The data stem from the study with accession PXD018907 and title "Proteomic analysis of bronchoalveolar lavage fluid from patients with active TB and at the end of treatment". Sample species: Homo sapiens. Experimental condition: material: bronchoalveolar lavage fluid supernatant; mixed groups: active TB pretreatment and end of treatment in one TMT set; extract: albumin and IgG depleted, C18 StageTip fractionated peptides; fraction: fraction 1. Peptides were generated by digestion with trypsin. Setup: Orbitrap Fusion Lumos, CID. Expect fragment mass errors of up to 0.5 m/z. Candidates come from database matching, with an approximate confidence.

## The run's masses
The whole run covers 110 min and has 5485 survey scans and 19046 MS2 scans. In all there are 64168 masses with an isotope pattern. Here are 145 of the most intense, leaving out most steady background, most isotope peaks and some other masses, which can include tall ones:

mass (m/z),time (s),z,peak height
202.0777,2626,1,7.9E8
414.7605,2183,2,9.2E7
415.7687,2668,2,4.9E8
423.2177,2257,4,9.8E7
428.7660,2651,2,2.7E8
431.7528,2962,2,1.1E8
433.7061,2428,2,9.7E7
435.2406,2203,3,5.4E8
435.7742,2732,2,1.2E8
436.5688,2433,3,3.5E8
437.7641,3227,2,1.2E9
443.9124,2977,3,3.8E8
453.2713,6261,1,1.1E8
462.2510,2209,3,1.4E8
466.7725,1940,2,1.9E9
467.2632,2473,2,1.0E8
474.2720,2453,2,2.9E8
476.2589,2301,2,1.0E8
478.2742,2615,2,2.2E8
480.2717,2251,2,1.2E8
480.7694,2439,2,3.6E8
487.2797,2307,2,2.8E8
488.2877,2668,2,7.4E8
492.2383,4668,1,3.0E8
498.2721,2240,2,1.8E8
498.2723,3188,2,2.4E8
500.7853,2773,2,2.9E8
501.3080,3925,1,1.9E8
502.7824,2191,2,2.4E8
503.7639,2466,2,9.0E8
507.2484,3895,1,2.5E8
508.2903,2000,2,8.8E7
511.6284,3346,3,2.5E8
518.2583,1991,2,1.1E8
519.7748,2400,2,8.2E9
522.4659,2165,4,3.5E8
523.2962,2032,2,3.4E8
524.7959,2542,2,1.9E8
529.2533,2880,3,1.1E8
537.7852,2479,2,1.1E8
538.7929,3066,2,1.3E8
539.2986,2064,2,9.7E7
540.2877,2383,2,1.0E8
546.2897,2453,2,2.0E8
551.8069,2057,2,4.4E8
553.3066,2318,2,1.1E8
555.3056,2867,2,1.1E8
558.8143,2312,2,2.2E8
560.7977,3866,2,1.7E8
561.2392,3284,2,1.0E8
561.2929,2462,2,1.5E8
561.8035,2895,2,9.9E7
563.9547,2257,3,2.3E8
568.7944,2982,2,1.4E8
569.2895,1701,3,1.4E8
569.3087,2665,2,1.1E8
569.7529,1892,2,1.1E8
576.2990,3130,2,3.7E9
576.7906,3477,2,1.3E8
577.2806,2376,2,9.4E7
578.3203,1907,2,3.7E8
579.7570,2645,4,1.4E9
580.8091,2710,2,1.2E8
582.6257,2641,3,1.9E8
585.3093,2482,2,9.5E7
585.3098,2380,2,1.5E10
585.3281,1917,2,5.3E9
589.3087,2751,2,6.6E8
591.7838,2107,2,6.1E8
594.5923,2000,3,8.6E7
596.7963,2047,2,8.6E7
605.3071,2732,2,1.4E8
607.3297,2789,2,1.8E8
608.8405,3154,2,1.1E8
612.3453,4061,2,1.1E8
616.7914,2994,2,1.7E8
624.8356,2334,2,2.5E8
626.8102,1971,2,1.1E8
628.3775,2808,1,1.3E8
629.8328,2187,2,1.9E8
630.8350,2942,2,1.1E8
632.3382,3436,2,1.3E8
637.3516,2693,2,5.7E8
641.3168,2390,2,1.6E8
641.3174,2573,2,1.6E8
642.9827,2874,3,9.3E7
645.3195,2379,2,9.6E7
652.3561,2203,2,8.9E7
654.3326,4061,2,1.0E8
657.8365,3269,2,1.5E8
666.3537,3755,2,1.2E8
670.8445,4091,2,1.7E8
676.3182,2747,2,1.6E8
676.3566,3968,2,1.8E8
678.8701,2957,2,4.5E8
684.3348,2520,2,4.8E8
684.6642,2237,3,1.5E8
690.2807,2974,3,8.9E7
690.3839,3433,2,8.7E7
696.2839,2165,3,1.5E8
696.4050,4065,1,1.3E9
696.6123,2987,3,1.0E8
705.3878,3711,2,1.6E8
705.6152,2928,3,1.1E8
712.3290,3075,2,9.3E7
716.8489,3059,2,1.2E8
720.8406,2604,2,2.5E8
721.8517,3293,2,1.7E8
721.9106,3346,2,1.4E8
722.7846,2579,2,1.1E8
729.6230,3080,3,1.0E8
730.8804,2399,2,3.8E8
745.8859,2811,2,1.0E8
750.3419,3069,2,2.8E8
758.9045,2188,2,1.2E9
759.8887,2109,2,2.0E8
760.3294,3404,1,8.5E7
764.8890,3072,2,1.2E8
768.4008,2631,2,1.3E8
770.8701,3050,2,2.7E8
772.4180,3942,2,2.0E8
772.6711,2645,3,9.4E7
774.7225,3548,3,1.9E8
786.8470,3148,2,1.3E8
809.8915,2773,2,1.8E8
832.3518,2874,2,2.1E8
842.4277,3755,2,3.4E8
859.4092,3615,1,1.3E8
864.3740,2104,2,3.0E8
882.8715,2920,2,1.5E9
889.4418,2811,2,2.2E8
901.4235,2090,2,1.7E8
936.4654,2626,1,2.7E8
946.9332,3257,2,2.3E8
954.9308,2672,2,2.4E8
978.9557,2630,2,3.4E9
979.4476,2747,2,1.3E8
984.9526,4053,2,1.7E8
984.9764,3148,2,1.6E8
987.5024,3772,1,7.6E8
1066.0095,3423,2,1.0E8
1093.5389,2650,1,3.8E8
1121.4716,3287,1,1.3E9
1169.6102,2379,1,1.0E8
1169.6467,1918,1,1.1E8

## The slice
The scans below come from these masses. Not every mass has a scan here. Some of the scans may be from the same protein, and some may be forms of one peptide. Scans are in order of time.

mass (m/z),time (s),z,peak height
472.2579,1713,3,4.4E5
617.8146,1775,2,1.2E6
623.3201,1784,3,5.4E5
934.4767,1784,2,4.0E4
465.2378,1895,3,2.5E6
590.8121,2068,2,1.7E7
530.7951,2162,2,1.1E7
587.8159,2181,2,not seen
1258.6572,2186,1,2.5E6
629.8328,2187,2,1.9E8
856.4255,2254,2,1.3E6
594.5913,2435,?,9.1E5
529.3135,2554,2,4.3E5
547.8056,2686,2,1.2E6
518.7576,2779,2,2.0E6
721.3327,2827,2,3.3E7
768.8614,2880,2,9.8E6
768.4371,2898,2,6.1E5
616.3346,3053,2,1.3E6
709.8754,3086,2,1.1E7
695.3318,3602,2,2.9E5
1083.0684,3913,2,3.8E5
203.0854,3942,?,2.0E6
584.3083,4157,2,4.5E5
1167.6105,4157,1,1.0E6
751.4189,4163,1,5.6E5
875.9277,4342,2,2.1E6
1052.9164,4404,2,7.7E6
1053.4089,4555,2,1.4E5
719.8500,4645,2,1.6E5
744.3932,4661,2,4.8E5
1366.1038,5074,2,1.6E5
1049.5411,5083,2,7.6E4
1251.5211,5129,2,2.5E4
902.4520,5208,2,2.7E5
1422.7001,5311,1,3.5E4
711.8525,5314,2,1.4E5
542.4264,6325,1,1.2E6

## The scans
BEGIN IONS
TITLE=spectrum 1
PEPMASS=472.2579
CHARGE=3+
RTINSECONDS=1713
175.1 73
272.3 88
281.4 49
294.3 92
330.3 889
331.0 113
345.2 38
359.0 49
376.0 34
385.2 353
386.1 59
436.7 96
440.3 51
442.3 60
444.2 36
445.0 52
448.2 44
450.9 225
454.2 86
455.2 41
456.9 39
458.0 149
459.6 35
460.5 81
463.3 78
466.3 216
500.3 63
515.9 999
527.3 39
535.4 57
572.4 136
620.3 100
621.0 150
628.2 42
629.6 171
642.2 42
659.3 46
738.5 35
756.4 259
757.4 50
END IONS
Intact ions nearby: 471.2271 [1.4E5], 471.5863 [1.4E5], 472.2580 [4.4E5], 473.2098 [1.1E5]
Best candidate: [+229.1629]-RGTDQQDIPR - 99%
Annotation: y(1)+ (175.1) | b(4)++ (330.3) | y(3)+ (385.2) | y(3)+ iso1 (386.1) | y(7)++ (436.7) | precursor-H2O+++ (466.3) | y(4)+ (500.3) | b(7)++ (515.9) | b(3)-NH3+ (527.3) | b(8)++ (572.4) | b(9)++ (621.0) | y(5)+ (628.2) | b(4)+ (659.3) | y(6)+ (756.4) | y(6)+ iso1 (757.4)

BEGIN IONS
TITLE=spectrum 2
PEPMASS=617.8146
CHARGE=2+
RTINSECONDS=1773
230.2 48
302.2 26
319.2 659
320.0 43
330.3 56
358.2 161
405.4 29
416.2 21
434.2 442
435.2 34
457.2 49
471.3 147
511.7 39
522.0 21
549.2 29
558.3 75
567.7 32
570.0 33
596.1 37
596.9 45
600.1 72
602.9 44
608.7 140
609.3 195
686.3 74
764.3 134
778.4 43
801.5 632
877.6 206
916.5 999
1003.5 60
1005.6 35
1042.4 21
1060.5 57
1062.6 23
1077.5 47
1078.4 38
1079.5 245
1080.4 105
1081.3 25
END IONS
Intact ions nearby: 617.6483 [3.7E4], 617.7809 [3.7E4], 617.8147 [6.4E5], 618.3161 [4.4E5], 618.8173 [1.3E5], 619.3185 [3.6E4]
Best candidate: [+229.1629]-QLSQDDSGR - 99%
Annotation: y(3)-NH3+ (302.2) | y(3)+ (319.2) | a(1)+ (330.3) | b(1)+ (358.2) | y(4)-H2O+ (416.2) | y(4)+ (434.2) | y(4)+ iso1 (435.2) | b(2)+ (471.3) | y(5)+ (549.2) | b(3)+ (558.3) | precursor-H2O++ (608.7) | b(4)+ (686.3) | y(7)+ (764.3) | b(5)+ (801.5) | y(8)+ (877.6) | b(6)+ (916.5) | b(7)+ (1003.5) | b(8)-H2O+ (1042.4) | b(8)+ (1060.5)

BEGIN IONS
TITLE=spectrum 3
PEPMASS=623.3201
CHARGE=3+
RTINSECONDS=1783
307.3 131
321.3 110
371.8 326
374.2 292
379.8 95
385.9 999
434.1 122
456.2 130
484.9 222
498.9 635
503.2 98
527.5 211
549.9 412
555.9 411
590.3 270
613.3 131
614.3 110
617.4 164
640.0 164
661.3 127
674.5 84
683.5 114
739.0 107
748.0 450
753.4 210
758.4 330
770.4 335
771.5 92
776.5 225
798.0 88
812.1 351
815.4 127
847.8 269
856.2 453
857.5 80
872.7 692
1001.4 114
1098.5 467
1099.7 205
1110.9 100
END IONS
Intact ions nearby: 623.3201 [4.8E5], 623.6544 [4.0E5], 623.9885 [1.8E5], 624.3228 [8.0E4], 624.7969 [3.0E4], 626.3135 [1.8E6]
Best candidate: [+229.1629]-RSPAEPEGGPASEGAAR - 99%
Annotation: b(4)++ (321.3) | y(4)+ (374.2) | y(8)++ (379.8) | b(5)++ (385.9) | b(2)-NH3+ (456.2) | b(7)++ (498.9) | y(5)+ (503.2) | b(8)++ (527.5) | y(12)++ (549.9) | b(9)++ (555.9) | y(6)+ (590.3) | precursor-H2O+++ (617.4) | b(11)++ (640.0) | y(7)+ (661.3) | b(12)-H2O++ (674.5) | b(12)++ (683.5) | b(13)-H2O++ (739.0) | b(13)++ (748.0) | b(5)-NH3+ (753.4) | y(8)+ (758.4) | b(5)+ (770.4) | b(5)+ iso1 (771.5) | b(14)++ (776.5) | b(15)++ (812.1) | y(9)+ (815.4) | b(16)++ (847.8) | y(11)+ (1001.4) | y(12)+ (1098.5) | y(12)+ iso1 (1099.7)

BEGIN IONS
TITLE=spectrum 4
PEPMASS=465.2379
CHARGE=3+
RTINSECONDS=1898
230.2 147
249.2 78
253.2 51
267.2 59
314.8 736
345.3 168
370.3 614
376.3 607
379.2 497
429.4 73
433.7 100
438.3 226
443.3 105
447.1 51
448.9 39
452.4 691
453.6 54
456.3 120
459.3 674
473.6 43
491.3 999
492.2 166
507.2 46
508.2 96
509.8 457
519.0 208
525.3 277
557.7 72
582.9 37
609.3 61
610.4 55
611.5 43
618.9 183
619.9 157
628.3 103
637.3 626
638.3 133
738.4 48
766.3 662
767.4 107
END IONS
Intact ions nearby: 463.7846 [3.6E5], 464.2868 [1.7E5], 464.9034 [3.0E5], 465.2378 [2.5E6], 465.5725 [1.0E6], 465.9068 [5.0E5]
Best candidate: [+229.1629]-DYEEHDK[+229.1629] - 99%
Annotation: y(3)++ (314.8) | b(1)+ (345.3) | y(1)+ (376.3) | y(4)++ (379.2) | b(5)-H2O++ (443.3) | b(5)++ (452.4) | precursor-H2O+++ (459.3) | y(2)+ (491.3) | y(2)+ iso1 (492.2) | b(2)+ (508.2) | b(6)++ (509.8) | y(6)++ (525.3) | a(3)+ (609.3) | y(3)+ (628.3) | b(3)+ (637.3) | b(3)+ iso1 (638.3) | b(4)+ (766.3) | b(4)+ iso1 (767.4)

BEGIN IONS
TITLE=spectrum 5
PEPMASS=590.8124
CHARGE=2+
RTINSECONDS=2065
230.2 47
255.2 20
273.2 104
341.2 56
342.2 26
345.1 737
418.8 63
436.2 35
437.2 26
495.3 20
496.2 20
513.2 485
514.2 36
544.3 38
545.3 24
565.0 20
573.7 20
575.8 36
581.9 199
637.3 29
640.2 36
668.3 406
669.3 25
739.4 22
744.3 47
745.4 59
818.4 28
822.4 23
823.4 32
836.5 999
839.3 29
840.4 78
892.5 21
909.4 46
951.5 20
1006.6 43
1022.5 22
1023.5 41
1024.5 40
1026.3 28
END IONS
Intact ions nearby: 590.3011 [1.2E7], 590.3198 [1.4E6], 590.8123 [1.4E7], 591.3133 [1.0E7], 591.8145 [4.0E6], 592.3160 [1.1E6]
Best candidate: [+229.1629]-DPPEPGSPR - 99%
Annotation: y(2)-NH3+ (255.2) | y(3)-H2O+ (341.2) | b(1)+ (345.1) | y(8)++ (418.8) | y(5)-H2O+ (495.3) | y(5)+ (513.2) | y(5)+ iso1 (514.2) | precursor-H2O++ (581.9) | b(4)+ (668.3) | b(4)+ iso1 (669.3) | y(7)+ (739.4) | y(8)-H2O+ (818.4) | b(6)+ (822.4) | y(8)+ (836.5) | b(7)+ (909.4)

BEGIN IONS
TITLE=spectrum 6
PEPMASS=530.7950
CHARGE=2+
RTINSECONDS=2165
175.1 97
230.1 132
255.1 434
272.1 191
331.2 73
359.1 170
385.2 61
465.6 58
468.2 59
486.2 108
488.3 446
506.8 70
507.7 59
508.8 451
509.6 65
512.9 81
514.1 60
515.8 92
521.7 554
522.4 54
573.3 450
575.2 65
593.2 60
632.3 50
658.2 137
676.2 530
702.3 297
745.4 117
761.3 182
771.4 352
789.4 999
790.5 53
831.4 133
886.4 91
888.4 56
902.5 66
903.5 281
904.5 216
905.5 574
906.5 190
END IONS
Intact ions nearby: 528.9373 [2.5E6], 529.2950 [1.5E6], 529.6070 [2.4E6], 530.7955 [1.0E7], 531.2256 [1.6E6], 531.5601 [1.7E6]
Best candidate: [+229.1629]-EESTIPR - 99%
Annotation: y(1)+ (175.1) | y(2)+ (272.1) | a(1)+ (331.2) | b(1)+ (359.1) | y(3)+ (385.2) | y(4)-H2O+ (468.2) | y(4)+ (486.2) | b(2)+ (488.3) | precursor-H2O++ (521.7) | y(5)+ (573.3) | b(3)+ (575.2) | b(4)-H2O+ (658.2) | b(4)+ (676.2) | y(6)+ (702.3) | b(5)-H2O+ (771.4) | b(5)+ (789.4) | b(5)+ iso1 (790.5) | b(6)+ (886.4)

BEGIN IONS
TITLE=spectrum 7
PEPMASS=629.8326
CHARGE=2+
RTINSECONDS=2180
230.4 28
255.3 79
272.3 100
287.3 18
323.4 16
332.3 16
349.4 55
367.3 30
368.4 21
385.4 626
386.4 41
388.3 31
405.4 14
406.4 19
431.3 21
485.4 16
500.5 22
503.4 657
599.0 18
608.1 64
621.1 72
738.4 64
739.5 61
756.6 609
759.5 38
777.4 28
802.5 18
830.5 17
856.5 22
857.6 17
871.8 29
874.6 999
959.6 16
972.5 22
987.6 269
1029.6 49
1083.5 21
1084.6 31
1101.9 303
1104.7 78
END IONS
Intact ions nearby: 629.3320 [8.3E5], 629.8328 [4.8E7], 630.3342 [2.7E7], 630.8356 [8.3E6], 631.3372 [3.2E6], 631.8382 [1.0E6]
Against scan 1, this peptide measures about 156.10 Da lighter. Recurring here: that scan's y(3)+, y(4)+ and y(6)+. Moved by the same mass: that scan's b(4)+ to 503.4 (b(3)+ here).
Best candidate: [+229.1629]-GTDQQDIPR - 99%
Annotation: y(2)-NH3+ (255.3) | y(2)+ (272.3) | b(1)+ (287.3) | y(3)-H2O+ (367.3) | y(3)+ (385.4) | y(3)+ iso1 (386.4) | b(2)+ (388.3) | b(3)-H2O+ (485.4) | y(4)+ (500.5) | b(3)+ (503.4) | precursor-H2O++ (621.1) | y(6)+ (756.6) | b(5)+ (759.5) | b(6)-H2O+ (856.5) | b(6)+ (874.6) | y(8)+ (972.5) | b(7)+ (987.6) | b(8)+ (1084.6)

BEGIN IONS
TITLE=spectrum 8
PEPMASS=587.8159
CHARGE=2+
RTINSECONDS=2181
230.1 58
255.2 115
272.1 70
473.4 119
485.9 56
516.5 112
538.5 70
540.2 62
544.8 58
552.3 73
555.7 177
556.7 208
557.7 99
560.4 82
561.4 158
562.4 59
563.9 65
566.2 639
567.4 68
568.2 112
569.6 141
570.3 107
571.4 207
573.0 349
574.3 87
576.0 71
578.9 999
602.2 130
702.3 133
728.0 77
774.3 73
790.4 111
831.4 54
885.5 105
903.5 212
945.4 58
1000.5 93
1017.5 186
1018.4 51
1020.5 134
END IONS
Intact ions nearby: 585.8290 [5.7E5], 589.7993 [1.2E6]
Compared with scan 6, the neutral mass is about 114.04 Da heavier. The peaks in common include that scan's y(2)+ and y(6)+. Moved by the same mass: that scan's b(1)+ to 473.4 (b(2)+ here), b(2)+ to 602.2 (b(3)+ here), b(4)+ to 790.4 (b(5)+ here), b(5)+ to 903.5 (b(6)+ here), b(6)+ to 1000.5 (b(7)+ here).
Best candidate: [+229.1629]-NEESTIPR - 99%
Annotation: y(2)-NH3+ (255.2) | y(2)+ (272.1) | b(2)+ (473.4) | precursor-H2O++ (578.9) | b(3)+ (602.2) | y(6)+ (702.3) | b(5)+ (790.4) | y(7)+ (831.4) | b(6)-H2O+ (885.5) | b(6)+ (903.5) | b(7)+ (1000.5)

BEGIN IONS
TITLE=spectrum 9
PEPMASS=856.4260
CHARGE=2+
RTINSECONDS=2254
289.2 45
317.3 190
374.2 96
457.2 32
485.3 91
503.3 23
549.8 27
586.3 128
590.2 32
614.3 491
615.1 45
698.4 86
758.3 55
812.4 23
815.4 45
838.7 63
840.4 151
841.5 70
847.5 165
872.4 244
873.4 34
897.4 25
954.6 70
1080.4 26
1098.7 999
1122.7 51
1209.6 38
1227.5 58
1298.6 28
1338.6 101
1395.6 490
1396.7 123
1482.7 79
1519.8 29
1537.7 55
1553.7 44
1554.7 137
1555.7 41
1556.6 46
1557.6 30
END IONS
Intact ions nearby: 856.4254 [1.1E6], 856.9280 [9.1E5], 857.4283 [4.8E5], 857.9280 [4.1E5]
Compared with scan 3, this peptide measures about 156.10 Da lighter. Shared peaks include scan 3's y(4)+, y(5)+, y(6)+, y(8)+, y(9)+, y(12)+ and y(12)++.
Best candidate: [+229.1629]-SPAEPEGGPASEGAAR - 99%
Annotation: a(1)+ (289.2) | y(3)+ or b(1)+ (317.3) | y(4)+ (374.2) | a(3)+ (457.2) | b(3)+ (485.3) | y(5)+ (503.3) | y(12)++ (549.8) | a(4)+ (586.3) | y(6)+ (590.2) | b(4)+ or y(13)++ (614.3) | y(15)++ (698.4) | y(8)+ (758.3) | a(6)+ (812.4) | y(9)+ (815.4) | b(6)+ (840.4) | b(6)+ iso1 (841.5) | precursor-H2O++ (847.5) | y(10)+ (872.4) | y(10)+ iso1 (873.4) | b(7)+ (897.4) | b(8)+ (954.6) | y(12)-H2O+ (1080.4) | y(12)+ (1098.7) | b(10)+ (1122.7) | y(13)+ (1227.5) | y(14)+ (1298.6) | b(12)+ (1338.6) | y(15)+ (1395.6) | y(15)+ iso1 (1396.7) | b(15)-H2O+ (1519.8) | b(15)+ (1537.7)

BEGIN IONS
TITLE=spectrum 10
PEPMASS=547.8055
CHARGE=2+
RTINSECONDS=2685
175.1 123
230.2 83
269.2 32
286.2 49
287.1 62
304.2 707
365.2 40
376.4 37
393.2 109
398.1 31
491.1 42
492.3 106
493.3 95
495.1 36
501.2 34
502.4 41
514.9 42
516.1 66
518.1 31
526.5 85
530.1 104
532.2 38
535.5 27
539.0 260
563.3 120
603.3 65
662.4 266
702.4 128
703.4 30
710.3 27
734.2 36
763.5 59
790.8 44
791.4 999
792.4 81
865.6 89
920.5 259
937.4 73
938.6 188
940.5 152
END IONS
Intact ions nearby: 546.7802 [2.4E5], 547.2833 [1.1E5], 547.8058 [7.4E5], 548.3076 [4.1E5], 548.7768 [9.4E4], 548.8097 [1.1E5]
Best candidate: [+229.1629]-YVAVEER - 99%
Annotation: y(1)+ (175.1) | y(2)-H2O+ (286.2) | y(2)-NH3+ (287.1) | y(2)+ (304.2) | a(1)+ (365.2) | b(1)+ (393.2) | b(2)+ (492.3) | y(4)+ (532.2) | precursor-H2O++ (539.0) | b(3)+ (563.3) | y(5)+ (603.3) | b(4)+ (662.4) | y(6)+ (702.4) | y(6)+ iso1 (703.4) | a(5)+ (763.5) | b(5)+ (791.4) | b(5)+ iso1 (792.4) | b(6)+ (920.5)

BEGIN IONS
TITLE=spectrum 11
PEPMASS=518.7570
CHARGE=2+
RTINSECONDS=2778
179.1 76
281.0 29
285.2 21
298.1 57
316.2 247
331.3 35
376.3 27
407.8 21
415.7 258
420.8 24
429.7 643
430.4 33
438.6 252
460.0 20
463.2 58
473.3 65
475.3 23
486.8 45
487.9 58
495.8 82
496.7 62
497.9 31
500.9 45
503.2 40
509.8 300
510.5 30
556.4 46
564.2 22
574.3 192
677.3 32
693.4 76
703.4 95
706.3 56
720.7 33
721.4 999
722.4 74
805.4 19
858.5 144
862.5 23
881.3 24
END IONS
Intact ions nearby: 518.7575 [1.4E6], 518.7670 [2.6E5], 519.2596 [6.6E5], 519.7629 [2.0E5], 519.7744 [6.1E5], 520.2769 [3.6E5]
Best candidate: [+229.1629]-GSVTFHC[+57.0215] - 98%
Annotation: y(1)+ (179.1) | y(2)-H2O+ (298.1) | y(2)+ (316.2) | b(6)++ (429.7) | y(3)+ (463.2) | b(3)+ (473.3) | precursor-H2O++ (509.8) | b(4)-H2O+ (556.4) | y(4)+ (564.2) | b(4)+ (574.3) | a(5)+ (693.4) | b(5)-H2O+ (703.4) | b(5)+ (721.4) | b(5)+ iso1 (722.4) | b(6)+ (858.5)

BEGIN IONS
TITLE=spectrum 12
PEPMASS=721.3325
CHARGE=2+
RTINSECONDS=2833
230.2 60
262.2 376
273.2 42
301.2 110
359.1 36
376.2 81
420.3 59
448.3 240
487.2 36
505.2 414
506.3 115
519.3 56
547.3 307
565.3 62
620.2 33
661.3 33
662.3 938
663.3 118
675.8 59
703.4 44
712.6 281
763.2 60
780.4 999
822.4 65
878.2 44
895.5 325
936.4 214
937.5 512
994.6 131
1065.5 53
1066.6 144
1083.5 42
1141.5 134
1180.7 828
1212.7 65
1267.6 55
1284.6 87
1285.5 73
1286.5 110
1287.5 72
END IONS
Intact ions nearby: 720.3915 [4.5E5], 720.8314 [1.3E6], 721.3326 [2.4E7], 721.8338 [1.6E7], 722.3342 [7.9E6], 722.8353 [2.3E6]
Best candidate: [+229.1629]-AFVN[+0.9840]C[+57.0215]DENSR - 99%
Annotation: y(2)+ (262.2) | a(1)+ (273.2) | b(1)+ (301.2) | y(3)-NH3+ (359.1) | y(3)+ (376.2) | a(2)+ (420.3) | b(2)+ (448.3) | y(4)-H2O+ (487.2) | y(4)+ (505.2) | y(4)+ iso1 (506.3) | a(3)+ (519.3) | b(3)+ (547.3) | y(5)+ (620.2) | b(4)+ (662.3) | b(4)+ iso1 (663.3) | precursor-H2O++ (712.6) | y(6)-NH3+ (763.2) | y(6)+ (780.4) | b(5)+ (822.4) | y(7)-NH3+ (878.2) | y(7)+ (895.5) | b(6)+ (937.5) | y(8)+ (994.6) | b(7)+ (1066.6) | y(9)+ (1141.5) | b(8)+ (1180.7) | b(9)+ (1267.6)

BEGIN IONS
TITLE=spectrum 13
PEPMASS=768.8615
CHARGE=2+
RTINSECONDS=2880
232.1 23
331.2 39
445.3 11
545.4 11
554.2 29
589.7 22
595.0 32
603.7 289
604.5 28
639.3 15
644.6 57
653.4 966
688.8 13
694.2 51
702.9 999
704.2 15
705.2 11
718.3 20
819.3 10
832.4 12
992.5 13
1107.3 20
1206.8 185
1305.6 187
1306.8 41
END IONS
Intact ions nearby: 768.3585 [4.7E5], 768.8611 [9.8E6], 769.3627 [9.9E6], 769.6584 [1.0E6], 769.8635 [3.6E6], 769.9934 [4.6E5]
Best candidate: [+229.1629]-QSSGENC[+57.0215]DVVVN - 90%
Annotation: y(2)+ (232.1) | y(3)+ (331.2) | b(2)+ (445.3) | y(5)+ (545.4) | b(5)+ (718.3) | b(6)+ (832.4) | b(7)+ (992.5) | b(8)+ (1107.3) | b(9)+ (1206.8) | b(10)+ (1305.6) | b(10)+ iso1 (1306.8)

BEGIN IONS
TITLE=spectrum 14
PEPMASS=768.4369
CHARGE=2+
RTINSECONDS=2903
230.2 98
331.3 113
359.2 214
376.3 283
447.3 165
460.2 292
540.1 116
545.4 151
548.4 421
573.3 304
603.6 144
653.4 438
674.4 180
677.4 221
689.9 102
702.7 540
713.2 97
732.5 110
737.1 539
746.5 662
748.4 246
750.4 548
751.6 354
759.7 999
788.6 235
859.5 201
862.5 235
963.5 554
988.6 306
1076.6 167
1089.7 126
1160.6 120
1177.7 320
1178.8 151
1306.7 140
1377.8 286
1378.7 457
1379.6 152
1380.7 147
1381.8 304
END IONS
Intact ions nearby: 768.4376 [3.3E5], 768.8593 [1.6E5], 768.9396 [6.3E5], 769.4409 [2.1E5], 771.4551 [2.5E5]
Best candidate: [+229.1629]-ETITNAETAK[+229.1629] - 99%
Annotation: a(1)+ (331.3) | b(1)+ (359.2) | y(1)+ (376.3) | y(2)+ (447.3) | b(2)+ (460.2) | a(3)+ (545.4) | y(3)+ (548.4) | b(3)+ (573.3) | b(4)+ (674.4) | y(4)+ (677.4) | y(5)+ (748.4) | precursor-H2O++ (759.7) | b(6)+ (859.5) | y(6)+ (862.5) | y(7)+ (963.5) | b(7)+ (988.6) | y(8)+ (1076.6) | b(8)+ (1089.7) | b(9)+ (1160.6) | y(9)+ (1177.7) | y(9)+ iso1 (1178.8)

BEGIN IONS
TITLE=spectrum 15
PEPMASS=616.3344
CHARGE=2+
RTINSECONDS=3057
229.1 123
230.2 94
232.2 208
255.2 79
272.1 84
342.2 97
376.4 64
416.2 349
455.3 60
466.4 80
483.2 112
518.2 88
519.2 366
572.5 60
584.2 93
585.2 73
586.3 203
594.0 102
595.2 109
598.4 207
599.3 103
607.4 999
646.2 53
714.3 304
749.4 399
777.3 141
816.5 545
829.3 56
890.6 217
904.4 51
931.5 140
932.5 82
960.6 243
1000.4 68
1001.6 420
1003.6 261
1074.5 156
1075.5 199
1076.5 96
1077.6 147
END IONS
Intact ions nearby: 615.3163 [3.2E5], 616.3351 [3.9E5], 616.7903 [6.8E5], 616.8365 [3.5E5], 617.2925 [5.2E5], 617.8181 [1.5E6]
Best candidate: [+229.1629]-ADGLYPNPR - 99%
Annotation: y(2)-NH3+ (255.2) | y(2)+ (272.1) | b(2)+ (416.2) | b(3)-H2O+ (455.3) | y(4)+ (483.2) | b(4)+ (586.3) | precursor-H2O++ (607.4) | y(5)+ (646.2) | b(5)+ (749.4) | y(7)+ (816.5) | y(8)+ (931.5) | y(8)+ iso1 (932.5) | b(7)+ (960.6)

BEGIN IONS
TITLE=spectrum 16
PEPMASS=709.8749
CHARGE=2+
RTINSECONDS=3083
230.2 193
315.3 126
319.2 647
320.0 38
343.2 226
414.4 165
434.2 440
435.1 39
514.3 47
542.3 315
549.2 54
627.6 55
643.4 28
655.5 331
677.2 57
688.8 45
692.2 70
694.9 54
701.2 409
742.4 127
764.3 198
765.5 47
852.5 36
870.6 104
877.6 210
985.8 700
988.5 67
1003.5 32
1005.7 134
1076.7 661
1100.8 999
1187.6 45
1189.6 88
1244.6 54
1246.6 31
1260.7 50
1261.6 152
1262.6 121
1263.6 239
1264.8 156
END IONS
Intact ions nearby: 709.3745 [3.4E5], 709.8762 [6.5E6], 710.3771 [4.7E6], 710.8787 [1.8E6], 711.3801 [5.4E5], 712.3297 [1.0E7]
Relative to scan 2, this peptide measures about 184.12 Da heavier. Shared peaks include that scan's y(3)+, y(4)+, y(5)+, y(7)+ and y(8)+. Shifted by that mass: that scan's b(1)+ to 542.3 (b(3)+ here), b(2)+ to 655.5 (b(4)+ here), b(3)+ to 742.4 (b(5)+ here), b(4)+ to 870.6 (b(6)+ here), b(5)+ to 985.8 (b(7)+ here).
Best candidate: [+229.1629]-IAQLSQDDSGR - 99%
Annotation: a(1)+ (315.3) | y(3)+ (319.2) | b(1)+ (343.2) | b(2)+ (414.4) | y(4)+ (434.2) | y(4)+ iso1 (435.1) | a(3)+ (514.3) | b(3)+ (542.3) | y(5)+ (549.2) | a(4)+ (627.6) | b(4)+ (655.5) | y(6)+ (677.2) | precursor-H2O++ (701.2) | b(5)+ (742.4) | y(7)+ (764.3) | y(7)+ iso1 (765.5) | b(6)-H2O+ (852.5) | b(6)+ (870.6) | y(8)+ (877.6) | b(7)+ (985.8) | y(9)-NH3+ (988.5) | y(9)+ (1005.7) | y(10)+ (1076.7) | b(8)+ (1100.8) | b(9)+ (1187.6) | b(10)+ (1244.6)

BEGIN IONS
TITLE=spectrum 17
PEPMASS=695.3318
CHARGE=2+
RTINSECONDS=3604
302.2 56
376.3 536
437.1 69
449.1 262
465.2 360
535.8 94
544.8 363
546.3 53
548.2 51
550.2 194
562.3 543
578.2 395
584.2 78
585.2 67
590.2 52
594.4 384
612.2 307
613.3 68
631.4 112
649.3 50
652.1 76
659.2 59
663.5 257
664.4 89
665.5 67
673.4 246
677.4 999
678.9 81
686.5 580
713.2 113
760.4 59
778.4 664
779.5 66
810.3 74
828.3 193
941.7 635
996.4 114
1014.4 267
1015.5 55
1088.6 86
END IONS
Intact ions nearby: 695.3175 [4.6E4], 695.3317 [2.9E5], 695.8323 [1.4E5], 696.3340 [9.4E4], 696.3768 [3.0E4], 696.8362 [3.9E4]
Best candidate: SDVM[+15.9949]YTDWK[+229.1629] - 99%
Annotation: b(3)+ (302.2) | y(1)+ (376.3) | b(4)+ (449.1) | y(6)-H2O++ (535.8) | y(6)++ (544.8) | y(2)+ (562.3) | a(5)+ (584.2) | y(7)++ (594.4) | b(5)+ (612.2) | b(5)+ iso1 (613.3) | y(8)++ (652.1) | y(3)+ (677.4) | precursor-H2O++ (686.5) | b(6)+ (713.2) | y(4)-H2O+ (760.4) | y(4)+ (778.4) | y(4)+ iso1 (779.5) | b(7)-H2O+ (810.3) | b(7)+ (828.3) | y(5)+ (941.7) | b(8)-H2O+ (996.4) | b(8)+ (1014.4) | b(8)+ iso1 (1015.5) | y(6)+ (1088.6)

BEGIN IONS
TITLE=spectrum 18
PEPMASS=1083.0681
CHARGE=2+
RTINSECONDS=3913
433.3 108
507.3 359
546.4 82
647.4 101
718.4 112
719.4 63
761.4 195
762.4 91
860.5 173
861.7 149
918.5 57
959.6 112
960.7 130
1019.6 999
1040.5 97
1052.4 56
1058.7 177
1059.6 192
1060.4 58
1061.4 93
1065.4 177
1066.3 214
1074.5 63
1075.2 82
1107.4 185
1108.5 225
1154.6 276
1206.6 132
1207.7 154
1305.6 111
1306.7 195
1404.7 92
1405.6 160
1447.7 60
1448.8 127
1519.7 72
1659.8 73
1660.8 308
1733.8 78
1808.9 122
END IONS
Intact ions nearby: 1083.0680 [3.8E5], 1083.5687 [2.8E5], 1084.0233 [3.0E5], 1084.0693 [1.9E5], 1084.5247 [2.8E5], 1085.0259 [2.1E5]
Compared with scan 13, this peptide measures about 628.41 Da heavier. The peaks in common include that scan's b(5)+, b(8)+, b(9)+ and b(10)+. Shifted by that mass: that scan's y(2)+ to 860.5 (y(6)+ here), y(3)+ to 959.6 (y(7)+ here).
Best candidate: [+229.1629]-QSSGENC[+57.0215]DVVVNTLGK[+229.1629] - 99%
Annotation: y(2)+ (433.3) | y(3)+ (546.4) | y(4)+ (647.4) | b(5)+ (718.4) | b(5)+ iso1 (719.4) | y(5)+ (761.4) | y(5)+ iso1 (762.4) | y(6)+ (860.5) | y(7)+ (959.6) | y(8)+ (1058.7) | b(8)+ (1107.4) | b(9)+ (1206.6) | b(10)+ (1305.6) | b(11)+ (1404.7) | y(11)+ (1447.7)

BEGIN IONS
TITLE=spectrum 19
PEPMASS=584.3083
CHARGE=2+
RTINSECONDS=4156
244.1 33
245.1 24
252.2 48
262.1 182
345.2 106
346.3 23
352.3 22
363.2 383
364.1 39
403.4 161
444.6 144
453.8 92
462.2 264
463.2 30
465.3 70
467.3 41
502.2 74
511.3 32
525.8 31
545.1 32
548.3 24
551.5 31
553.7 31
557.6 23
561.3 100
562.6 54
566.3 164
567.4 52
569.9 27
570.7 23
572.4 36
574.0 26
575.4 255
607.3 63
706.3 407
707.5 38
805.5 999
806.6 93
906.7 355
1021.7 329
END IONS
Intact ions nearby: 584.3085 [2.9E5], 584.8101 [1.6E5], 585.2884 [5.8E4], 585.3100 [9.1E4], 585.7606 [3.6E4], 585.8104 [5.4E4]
Best candidate: [+229.1629]-DVYVVTDQ - 99%
Annotation: y(2)-H2O+ (244.1) | y(2)+ (262.1) | b(1)+ (345.2) | y(3)+ (363.2) | y(3)+ iso1 (364.1) | y(4)+ (462.2) | y(4)+ iso1 (463.2) | y(5)+ (561.3) | precursor-H2O++ (575.4) | b(3)+ (607.3) | b(4)+ (706.3) | b(4)+ iso1 (707.5) | b(5)+ (805.5) | b(5)+ iso1 (806.6) | b(6)+ (906.7) | b(7)+ (1021.7)

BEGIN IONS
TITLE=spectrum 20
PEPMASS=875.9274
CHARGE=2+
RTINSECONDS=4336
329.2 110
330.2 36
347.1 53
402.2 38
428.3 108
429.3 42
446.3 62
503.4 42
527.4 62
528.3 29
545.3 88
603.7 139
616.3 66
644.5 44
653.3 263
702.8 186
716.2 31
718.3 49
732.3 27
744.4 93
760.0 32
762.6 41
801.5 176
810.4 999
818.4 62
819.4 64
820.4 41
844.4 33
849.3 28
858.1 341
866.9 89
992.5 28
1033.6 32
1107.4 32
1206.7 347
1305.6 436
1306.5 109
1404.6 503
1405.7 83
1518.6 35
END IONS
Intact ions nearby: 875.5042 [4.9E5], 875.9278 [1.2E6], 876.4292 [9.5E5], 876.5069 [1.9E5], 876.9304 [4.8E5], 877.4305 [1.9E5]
Compared with scan 13, this peptide measures about 214.13 Da heavier. Recurring here: scan 13's b(5)+, b(7)+, b(8)+, b(9)+ and b(10)+. Moved by the same mass: scan 13's y(2)+ to 446.3 (y(4)+ here), y(3)+ to 545.3 (y(5)+ here).
Best candidate: [+229.1629]-QSSGENC[+57.0215]DVVVNTL - 99%
Annotation: y(3)-H2O+ (329.2) | y(3)+ (347.1) | b(2)-NH3+ or y(4)-H2O+ (428.3) | y(4)+ (446.3) | y(5)-H2O+ (527.4) | y(5)+ (545.3) | y(6)+ (644.5) | b(5)+ (718.3) | precursor-H2O++ (866.9) | b(7)+ (992.5) | y(9)+ (1033.6) | b(8)+ (1107.4) | b(9)+ (1206.7) | b(10)+ (1305.6) | b(11)+ (1404.6) | b(11)+ iso1 (1405.7) | b(12)+ (1518.6)

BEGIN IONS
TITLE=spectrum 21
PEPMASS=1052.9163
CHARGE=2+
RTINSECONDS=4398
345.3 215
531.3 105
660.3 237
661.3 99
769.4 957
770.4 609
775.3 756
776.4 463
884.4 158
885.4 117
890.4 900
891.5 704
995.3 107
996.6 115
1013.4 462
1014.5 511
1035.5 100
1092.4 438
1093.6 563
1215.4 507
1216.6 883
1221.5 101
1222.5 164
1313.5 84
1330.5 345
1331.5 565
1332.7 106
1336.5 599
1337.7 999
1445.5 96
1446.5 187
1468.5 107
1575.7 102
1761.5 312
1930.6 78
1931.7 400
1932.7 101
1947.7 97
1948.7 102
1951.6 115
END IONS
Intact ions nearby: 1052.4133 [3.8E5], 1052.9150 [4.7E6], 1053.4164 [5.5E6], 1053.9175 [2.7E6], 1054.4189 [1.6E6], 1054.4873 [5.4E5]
Best candidate: [+229.1629]-DWEDDSDEDMSNFDR - 99%
Annotation: b(1)+ (345.3) | b(2)+ (531.3) | b(3)+ (660.3) | b(3)+ iso1 (661.3) | y(6)+ (769.4) | y(6)+ iso1 (770.4) | b(4)+ (775.3) | b(4)+ iso1 (776.4) | y(7)+ (884.4) | b(5)+ (890.4) | y(8)-H2O+ (995.3) | y(8)+ (1013.4) | b(7)+ (1092.4) | y(10)+ (1215.4) | b(8)+ (1221.5) | y(11)-NH3+ (1313.5) | y(11)+ (1330.5) | b(9)+ (1336.5) | y(12)+ (1445.5) | b(14)+ (1930.6)

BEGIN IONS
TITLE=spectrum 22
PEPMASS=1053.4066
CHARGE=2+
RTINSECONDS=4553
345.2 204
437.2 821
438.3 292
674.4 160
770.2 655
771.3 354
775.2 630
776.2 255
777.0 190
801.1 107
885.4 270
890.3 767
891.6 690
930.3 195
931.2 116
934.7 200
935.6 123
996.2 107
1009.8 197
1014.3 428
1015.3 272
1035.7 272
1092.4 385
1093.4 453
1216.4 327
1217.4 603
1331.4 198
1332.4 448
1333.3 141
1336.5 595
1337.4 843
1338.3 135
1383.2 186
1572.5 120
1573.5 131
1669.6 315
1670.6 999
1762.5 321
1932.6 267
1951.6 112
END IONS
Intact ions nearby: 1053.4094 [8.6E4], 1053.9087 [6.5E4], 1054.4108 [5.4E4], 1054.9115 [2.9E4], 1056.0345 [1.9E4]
Relative to scan 21, the neutral mass is about 0.98 Da heavier. Recurring here: that scan's b(1)+, b(4)+, b(5)+, b(7)+ and b(9)+.
Best candidate: [+229.1629]-DWEDDSDEDMSN[+0.9840]FDR - 98%
Annotation: b(1)+ (345.2) | y(3)+ (437.2) | y(3)+ iso1 (438.3) | y(6)+ (770.2) | y(6)+ iso1 (771.3) | b(4)+ (775.2) | b(4)+ iso1 (776.2) | y(7)+ (885.4) | b(5)+ (890.3) | y(8)+ (1014.3) | y(8)+ iso1 (1015.3) | b(7)+ (1092.4) | y(10)+ (1216.4) | y(11)+ (1331.4) | b(9)+ (1336.5) | b(12)+ (1669.6)

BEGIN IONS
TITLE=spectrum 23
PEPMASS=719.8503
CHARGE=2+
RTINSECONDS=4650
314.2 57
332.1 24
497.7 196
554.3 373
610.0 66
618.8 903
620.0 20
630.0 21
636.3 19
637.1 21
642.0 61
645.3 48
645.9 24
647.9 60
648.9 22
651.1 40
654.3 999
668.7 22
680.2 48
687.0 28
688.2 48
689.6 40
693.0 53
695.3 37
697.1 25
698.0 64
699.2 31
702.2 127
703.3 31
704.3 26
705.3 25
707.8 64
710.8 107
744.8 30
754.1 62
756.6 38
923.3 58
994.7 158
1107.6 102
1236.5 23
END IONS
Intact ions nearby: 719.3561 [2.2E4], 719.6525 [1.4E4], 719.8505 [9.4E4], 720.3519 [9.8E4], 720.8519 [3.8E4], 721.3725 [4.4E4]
Best candidate: [+229.1629]-DTM[+15.9949]SDQALEAL - 90%
Annotation: y(3)-H2O+ (314.2) | y(3)+ (332.1) | b(4)+ (680.2) | precursor-H2O++ (710.8) | b(6)+ (923.3) | b(7)+ (994.7) | b(8)+ (1107.6) | b(9)+ (1236.5)

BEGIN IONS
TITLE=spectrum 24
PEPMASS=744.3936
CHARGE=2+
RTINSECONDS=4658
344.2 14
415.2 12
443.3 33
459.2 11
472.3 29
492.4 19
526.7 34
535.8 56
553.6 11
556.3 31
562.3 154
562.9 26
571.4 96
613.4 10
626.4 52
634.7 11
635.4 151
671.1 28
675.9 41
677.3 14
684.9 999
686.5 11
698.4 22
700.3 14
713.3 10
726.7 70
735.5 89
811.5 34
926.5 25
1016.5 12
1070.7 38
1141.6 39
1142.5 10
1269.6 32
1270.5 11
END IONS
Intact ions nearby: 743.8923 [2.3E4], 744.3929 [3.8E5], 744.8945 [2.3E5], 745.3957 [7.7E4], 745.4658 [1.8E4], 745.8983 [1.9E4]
Best candidate: [+229.1629]-IEPELDGSAQVT - 99%
Annotation: b(2)+ (472.3) | y(6)+ (562.3) | b(4)+ (698.4) | precursor-H2O++ (735.5) | b(5)+ (811.5) | b(6)+ (926.5) | b(8)+ (1070.7) | b(9)+ (1141.6) | b(9)+ iso1 (1142.5) | b(10)+ (1269.6) | b(10)+ iso1 (1270.5)

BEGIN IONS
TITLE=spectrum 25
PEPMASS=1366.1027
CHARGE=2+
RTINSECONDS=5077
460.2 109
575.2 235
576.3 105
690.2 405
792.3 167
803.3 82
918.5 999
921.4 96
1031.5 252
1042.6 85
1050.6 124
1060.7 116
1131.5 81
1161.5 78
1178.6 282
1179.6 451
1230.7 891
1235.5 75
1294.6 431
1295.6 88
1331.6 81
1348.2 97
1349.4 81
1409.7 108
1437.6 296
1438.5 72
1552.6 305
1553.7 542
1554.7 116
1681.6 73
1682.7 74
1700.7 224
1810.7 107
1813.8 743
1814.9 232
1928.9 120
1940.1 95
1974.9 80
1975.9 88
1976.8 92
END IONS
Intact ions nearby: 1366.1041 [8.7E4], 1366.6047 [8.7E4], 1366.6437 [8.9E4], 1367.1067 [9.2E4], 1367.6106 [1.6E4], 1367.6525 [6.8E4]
Best candidate: [+229.1629]-DDDDIDLFGSDDEEESEEAK[+229.1629] - 99%
Annotation: b(2)+ (460.2) | b(3)+ (575.2) | b(4)+ (690.2) | y(5)+ (792.3) | b(5)+ (803.3) | b(6)+ (918.5) | y(6)+ (921.4) | b(7)+ (1031.5) | y(7)+ (1050.6) | b(8)+ (1178.6) | y(8)+ (1179.6) | b(9)+ (1235.5) | y(9)+ (1294.6) | y(9)+ iso1 (1295.6) | y(10)+ (1409.7) | b(11)+ (1437.6) | b(11)+ iso1 (1438.5) | b(12)+ (1552.6) | y(12)+ (1553.7) | y(12)+ iso1 (1554.7) | b(13)+ (1681.6) | y(13)+ (1700.7) | b(14)+ (1810.7) | y(14)+ (1813.8) | y(14)+ iso1 (1814.9) | y(15)+ (1928.9)

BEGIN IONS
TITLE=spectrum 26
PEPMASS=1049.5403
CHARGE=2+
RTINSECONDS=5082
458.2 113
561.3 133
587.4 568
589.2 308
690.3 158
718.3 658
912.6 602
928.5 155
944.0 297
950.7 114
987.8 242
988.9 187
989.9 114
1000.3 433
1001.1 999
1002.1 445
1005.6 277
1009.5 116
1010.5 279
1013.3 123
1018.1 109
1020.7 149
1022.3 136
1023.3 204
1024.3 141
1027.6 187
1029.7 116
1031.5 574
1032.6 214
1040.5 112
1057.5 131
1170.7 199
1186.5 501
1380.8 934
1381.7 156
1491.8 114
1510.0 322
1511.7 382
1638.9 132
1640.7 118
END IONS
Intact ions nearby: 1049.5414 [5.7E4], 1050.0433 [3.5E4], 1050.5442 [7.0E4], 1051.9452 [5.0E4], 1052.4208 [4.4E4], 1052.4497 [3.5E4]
Best candidate: [+229.1629]-TEEEPLEEPLDEALVR - 99%
Annotation: a(3)+ (561.3) | y(5)+ (587.4) | b(3)+ (589.2) | a(4)+ (690.3) | b(4)+ (718.3) | y(8)+ (912.6) | b(6)+ (928.5) | precursor-H2O++ (1040.5) | b(7)+ (1057.5) | y(10)+ (1170.7) | b(8)+ (1186.5) | y(12)+ (1380.8) | y(12)+ iso1 (1381.7) | y(13)-H2O+ (1491.8) | y(13)+ (1510.0) | b(11)+ (1511.7) | y(14)+ (1638.9) | b(12)+ (1640.7)

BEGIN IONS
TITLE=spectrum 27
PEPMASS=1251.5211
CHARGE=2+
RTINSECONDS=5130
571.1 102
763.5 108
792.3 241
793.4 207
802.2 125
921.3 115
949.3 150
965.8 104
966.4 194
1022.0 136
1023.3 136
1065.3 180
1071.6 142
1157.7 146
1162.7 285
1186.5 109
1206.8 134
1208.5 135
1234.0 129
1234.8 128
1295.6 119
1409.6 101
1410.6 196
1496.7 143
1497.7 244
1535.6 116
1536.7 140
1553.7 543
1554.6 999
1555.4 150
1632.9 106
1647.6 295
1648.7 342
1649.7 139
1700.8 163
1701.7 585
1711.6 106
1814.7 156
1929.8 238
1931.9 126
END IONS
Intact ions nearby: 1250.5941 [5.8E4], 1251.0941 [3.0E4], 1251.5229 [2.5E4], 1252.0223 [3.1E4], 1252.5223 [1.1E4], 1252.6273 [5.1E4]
Against scan 25, the neutral mass is about 229.16 Da lighter. Recurring here: that scan's y(5)+, y(10)+, y(12)+ and y(13)+. Shifted by that mass: that scan's b(8)+ to 949.3, b(11)+ to 1208.5.
Best candidate: DDDDIDLFGSDDEEESEEAK[+229.1629] - 90%
Annotation: y(5)+ (792.3) | a(8)+ or y(6)+ (921.3) | b(8)+ (949.3) | b(11)+ (1208.5) | y(10)+ (1409.6) | y(11)+ (1496.7) | y(12)-H2O+ (1535.6) | y(12)-NH3+ (1536.7) | y(12)+ (1553.7) | y(13)+ (1700.8)

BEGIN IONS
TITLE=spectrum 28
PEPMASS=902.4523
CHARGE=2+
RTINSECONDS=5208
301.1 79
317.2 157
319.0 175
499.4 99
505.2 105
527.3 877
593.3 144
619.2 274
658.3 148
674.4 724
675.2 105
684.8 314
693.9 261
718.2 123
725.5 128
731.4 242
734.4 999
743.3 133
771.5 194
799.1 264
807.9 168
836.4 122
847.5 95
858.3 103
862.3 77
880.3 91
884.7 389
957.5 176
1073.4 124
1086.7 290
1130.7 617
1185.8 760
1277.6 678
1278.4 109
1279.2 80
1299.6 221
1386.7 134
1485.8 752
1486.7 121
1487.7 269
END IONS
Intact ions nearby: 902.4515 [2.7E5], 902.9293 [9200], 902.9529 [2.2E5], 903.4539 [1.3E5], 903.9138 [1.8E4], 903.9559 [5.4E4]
Best candidate: [+229.1629]-SPIFGPEEVNSVEGN - 99%
Annotation: y(3)-H2O+ (301.1) | b(1)+ (317.2) | y(3)+ (319.0) | a(3)+ (499.4) | y(5)+ (505.2) | b(3)+ (527.3) | y(6)+ (619.2) | b(4)+ (674.4) | b(4)+ iso1 (675.2) | y(7)+ (718.2) | b(5)+ (731.4) | y(8)+ (847.5) | b(7)+ (957.5) | y(10)+ (1073.4) | y(11)+ (1130.7) | b(9)+ (1185.8) | y(12)+ (1277.6) | y(12)+ iso1 (1278.4) | b(10)+ (1299.6) | b(11)+ (1386.7) | b(12)+ (1485.8) | b(12)+ iso1 (1486.7) | y(14)+ (1487.7)

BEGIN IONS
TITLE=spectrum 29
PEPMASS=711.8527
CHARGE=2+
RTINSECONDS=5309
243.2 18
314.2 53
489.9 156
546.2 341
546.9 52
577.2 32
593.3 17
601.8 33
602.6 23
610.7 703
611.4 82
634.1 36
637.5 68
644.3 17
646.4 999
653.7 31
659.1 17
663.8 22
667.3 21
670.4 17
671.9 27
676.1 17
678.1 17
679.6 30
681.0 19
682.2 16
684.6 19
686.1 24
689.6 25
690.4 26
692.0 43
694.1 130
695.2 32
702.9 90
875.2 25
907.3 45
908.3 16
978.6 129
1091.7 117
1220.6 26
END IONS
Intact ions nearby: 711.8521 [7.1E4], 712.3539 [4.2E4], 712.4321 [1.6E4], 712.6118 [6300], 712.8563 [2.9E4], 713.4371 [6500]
Relative to scan 23, this peptide measures about 16.00 Da lighter. Moved by the same mass: that scan's b(6)+ to 907.3, b(7)+ to 978.6, b(8)+ to 1091.7, b(9)+ to 1220.6.
Best candidate: [+229.1629]-DTMSDQALEAL - 99%
Annotation: y(3)-H2O+ (314.2) | b(3)+ (577.2) | b(4)-H2O+ (646.4) | precursor-H2O++ (702.9) | b(6)+ (907.3) | b(6)+ iso1 (908.3) | b(7)+ (978.6) | b(8)+ (1091.7) | b(9)+ (1220.6)

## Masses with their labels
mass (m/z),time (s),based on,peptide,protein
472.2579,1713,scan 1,[+229.1629]-RGTDQQDIPR,PRR4
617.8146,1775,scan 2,[+229.1629]-QLSQDDSGR,PIGR
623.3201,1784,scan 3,[+229.1629]-RSPAEPEGGPASEGAAR,CSF1
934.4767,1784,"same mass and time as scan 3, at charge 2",[+229.1629]-RSPAEPEGGPASEGAAR,CSF1
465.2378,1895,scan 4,[+229.1629]-DYEEHDK[+229.1629],CSF1
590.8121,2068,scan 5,[+229.1629]-DPPEPGSPR,CSF1
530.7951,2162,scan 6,[+229.1629]-EESTIPR,PIGR
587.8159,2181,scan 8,[+229.1629]-NEESTIPR,PIGR
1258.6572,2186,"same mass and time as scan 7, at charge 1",[+229.1629]-GTDQQDIPR,PRR4
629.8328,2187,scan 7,[+229.1629]-GTDQQDIPR,PRR4
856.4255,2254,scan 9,[+229.1629]-SPAEPEGGPASEGAAR,CSF1
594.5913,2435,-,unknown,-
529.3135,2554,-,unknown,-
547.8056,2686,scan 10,[+229.1629]-YVAVEER,PIGR
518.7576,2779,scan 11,[+229.1629]-GSVTFHC[+57.0215],PIGR
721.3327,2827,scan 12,[+229.1629]-AFVN[+0.9840]C[+57.0215]DENSR,PIGR
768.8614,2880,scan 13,[+229.1629]-QSSGENC[+57.0215]DVVVN,PIGR
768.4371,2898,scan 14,[+229.1629]-ETITNAETAK[+229.1629],GPI
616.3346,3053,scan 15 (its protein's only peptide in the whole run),[+229.1629]-ADGLYPNPR,CHIT1 (rests on one peptide)
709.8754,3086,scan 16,[+229.1629]-IAQLSQDDSGR,PIGR
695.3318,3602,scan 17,SDVM[+15.9949]YTDWK[+229.1629],ORM2
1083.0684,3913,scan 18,[+229.1629]-QSSGENC[+57.0215]DVVVNTLGK[+229.1629],PIGR
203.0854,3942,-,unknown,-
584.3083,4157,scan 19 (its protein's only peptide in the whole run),[+229.1629]-DVYVVTDQ,GPNMB (rests on one peptide)
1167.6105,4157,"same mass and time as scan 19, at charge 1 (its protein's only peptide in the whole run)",[+229.1629]-DVYVVTDQ,GPNMB (rests on one peptide)
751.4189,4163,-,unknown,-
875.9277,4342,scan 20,[+229.1629]-QSSGENC[+57.0215]DVVVNTL,PIGR
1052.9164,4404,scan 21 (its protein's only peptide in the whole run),[+229.1629]-DWEDDSDEDMSNFDR,PTGES3 (rests on one peptide)
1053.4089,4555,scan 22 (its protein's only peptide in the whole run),[+229.1629]-DWEDDSDEDMSN[+0.9840]FDR,PTGES3 (rests on one peptide)
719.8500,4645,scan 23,[+229.1629]-DTM[+15.9949]SDQALEAL,CAST
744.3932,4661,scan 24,[+229.1629]-IEPELDGSAQVT,GPI
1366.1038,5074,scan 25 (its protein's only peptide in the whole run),[+229.1629]-DDDDIDLFGSDDEEESEEAK[+229.1629],EEF1B2 (rests on one peptide)
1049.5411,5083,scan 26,[+229.1629]-TEEEPLEEPLDEALVR,UBA7
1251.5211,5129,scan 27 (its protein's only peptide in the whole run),DDDDIDLFGSDDEEESEEAK[+229.1629],EEF1B2 (rests on one peptide)
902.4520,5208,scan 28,[+229.1629]-SPIFGPEEVNSVEGN,PIGR
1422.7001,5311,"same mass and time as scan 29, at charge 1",[+229.1629]-DTMSDQALEAL,CAST
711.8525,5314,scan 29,[+229.1629]-DTMSDQALEAL,CAST
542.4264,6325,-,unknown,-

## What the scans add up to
- Scans 1 and 7: 2 peptides of Isoform 2 of Proline-rich protein 4 (PRR4, Q16378-2). These scans cover residues 43-52 of its 65 residues.
- Scans 2, 6, 8, 10, 11, 12, 13, 16, 18, 20 and 28: 11 peptides of Polymeric immunoglobulin receptor (PIGR, P01833). These scans cover residues 20-34, 97-107, 251-257, 273-288, 347-354, 516-525 and 559-565 of its 764 residues.
- Scans 3, 4, 5 and 9: 4 peptides of Macrophage colony-stimulating factor 1 (CSF1, P09603). These scans cover residues 126-132, 396-404 and 450-466 of its 554 residues.
- Scans 14 and 24: 2 peptides of Glucose-6-phosphate isomerase (GPI, P06744). These scans cover residues 217-226 and 525-536 of its 558 residues.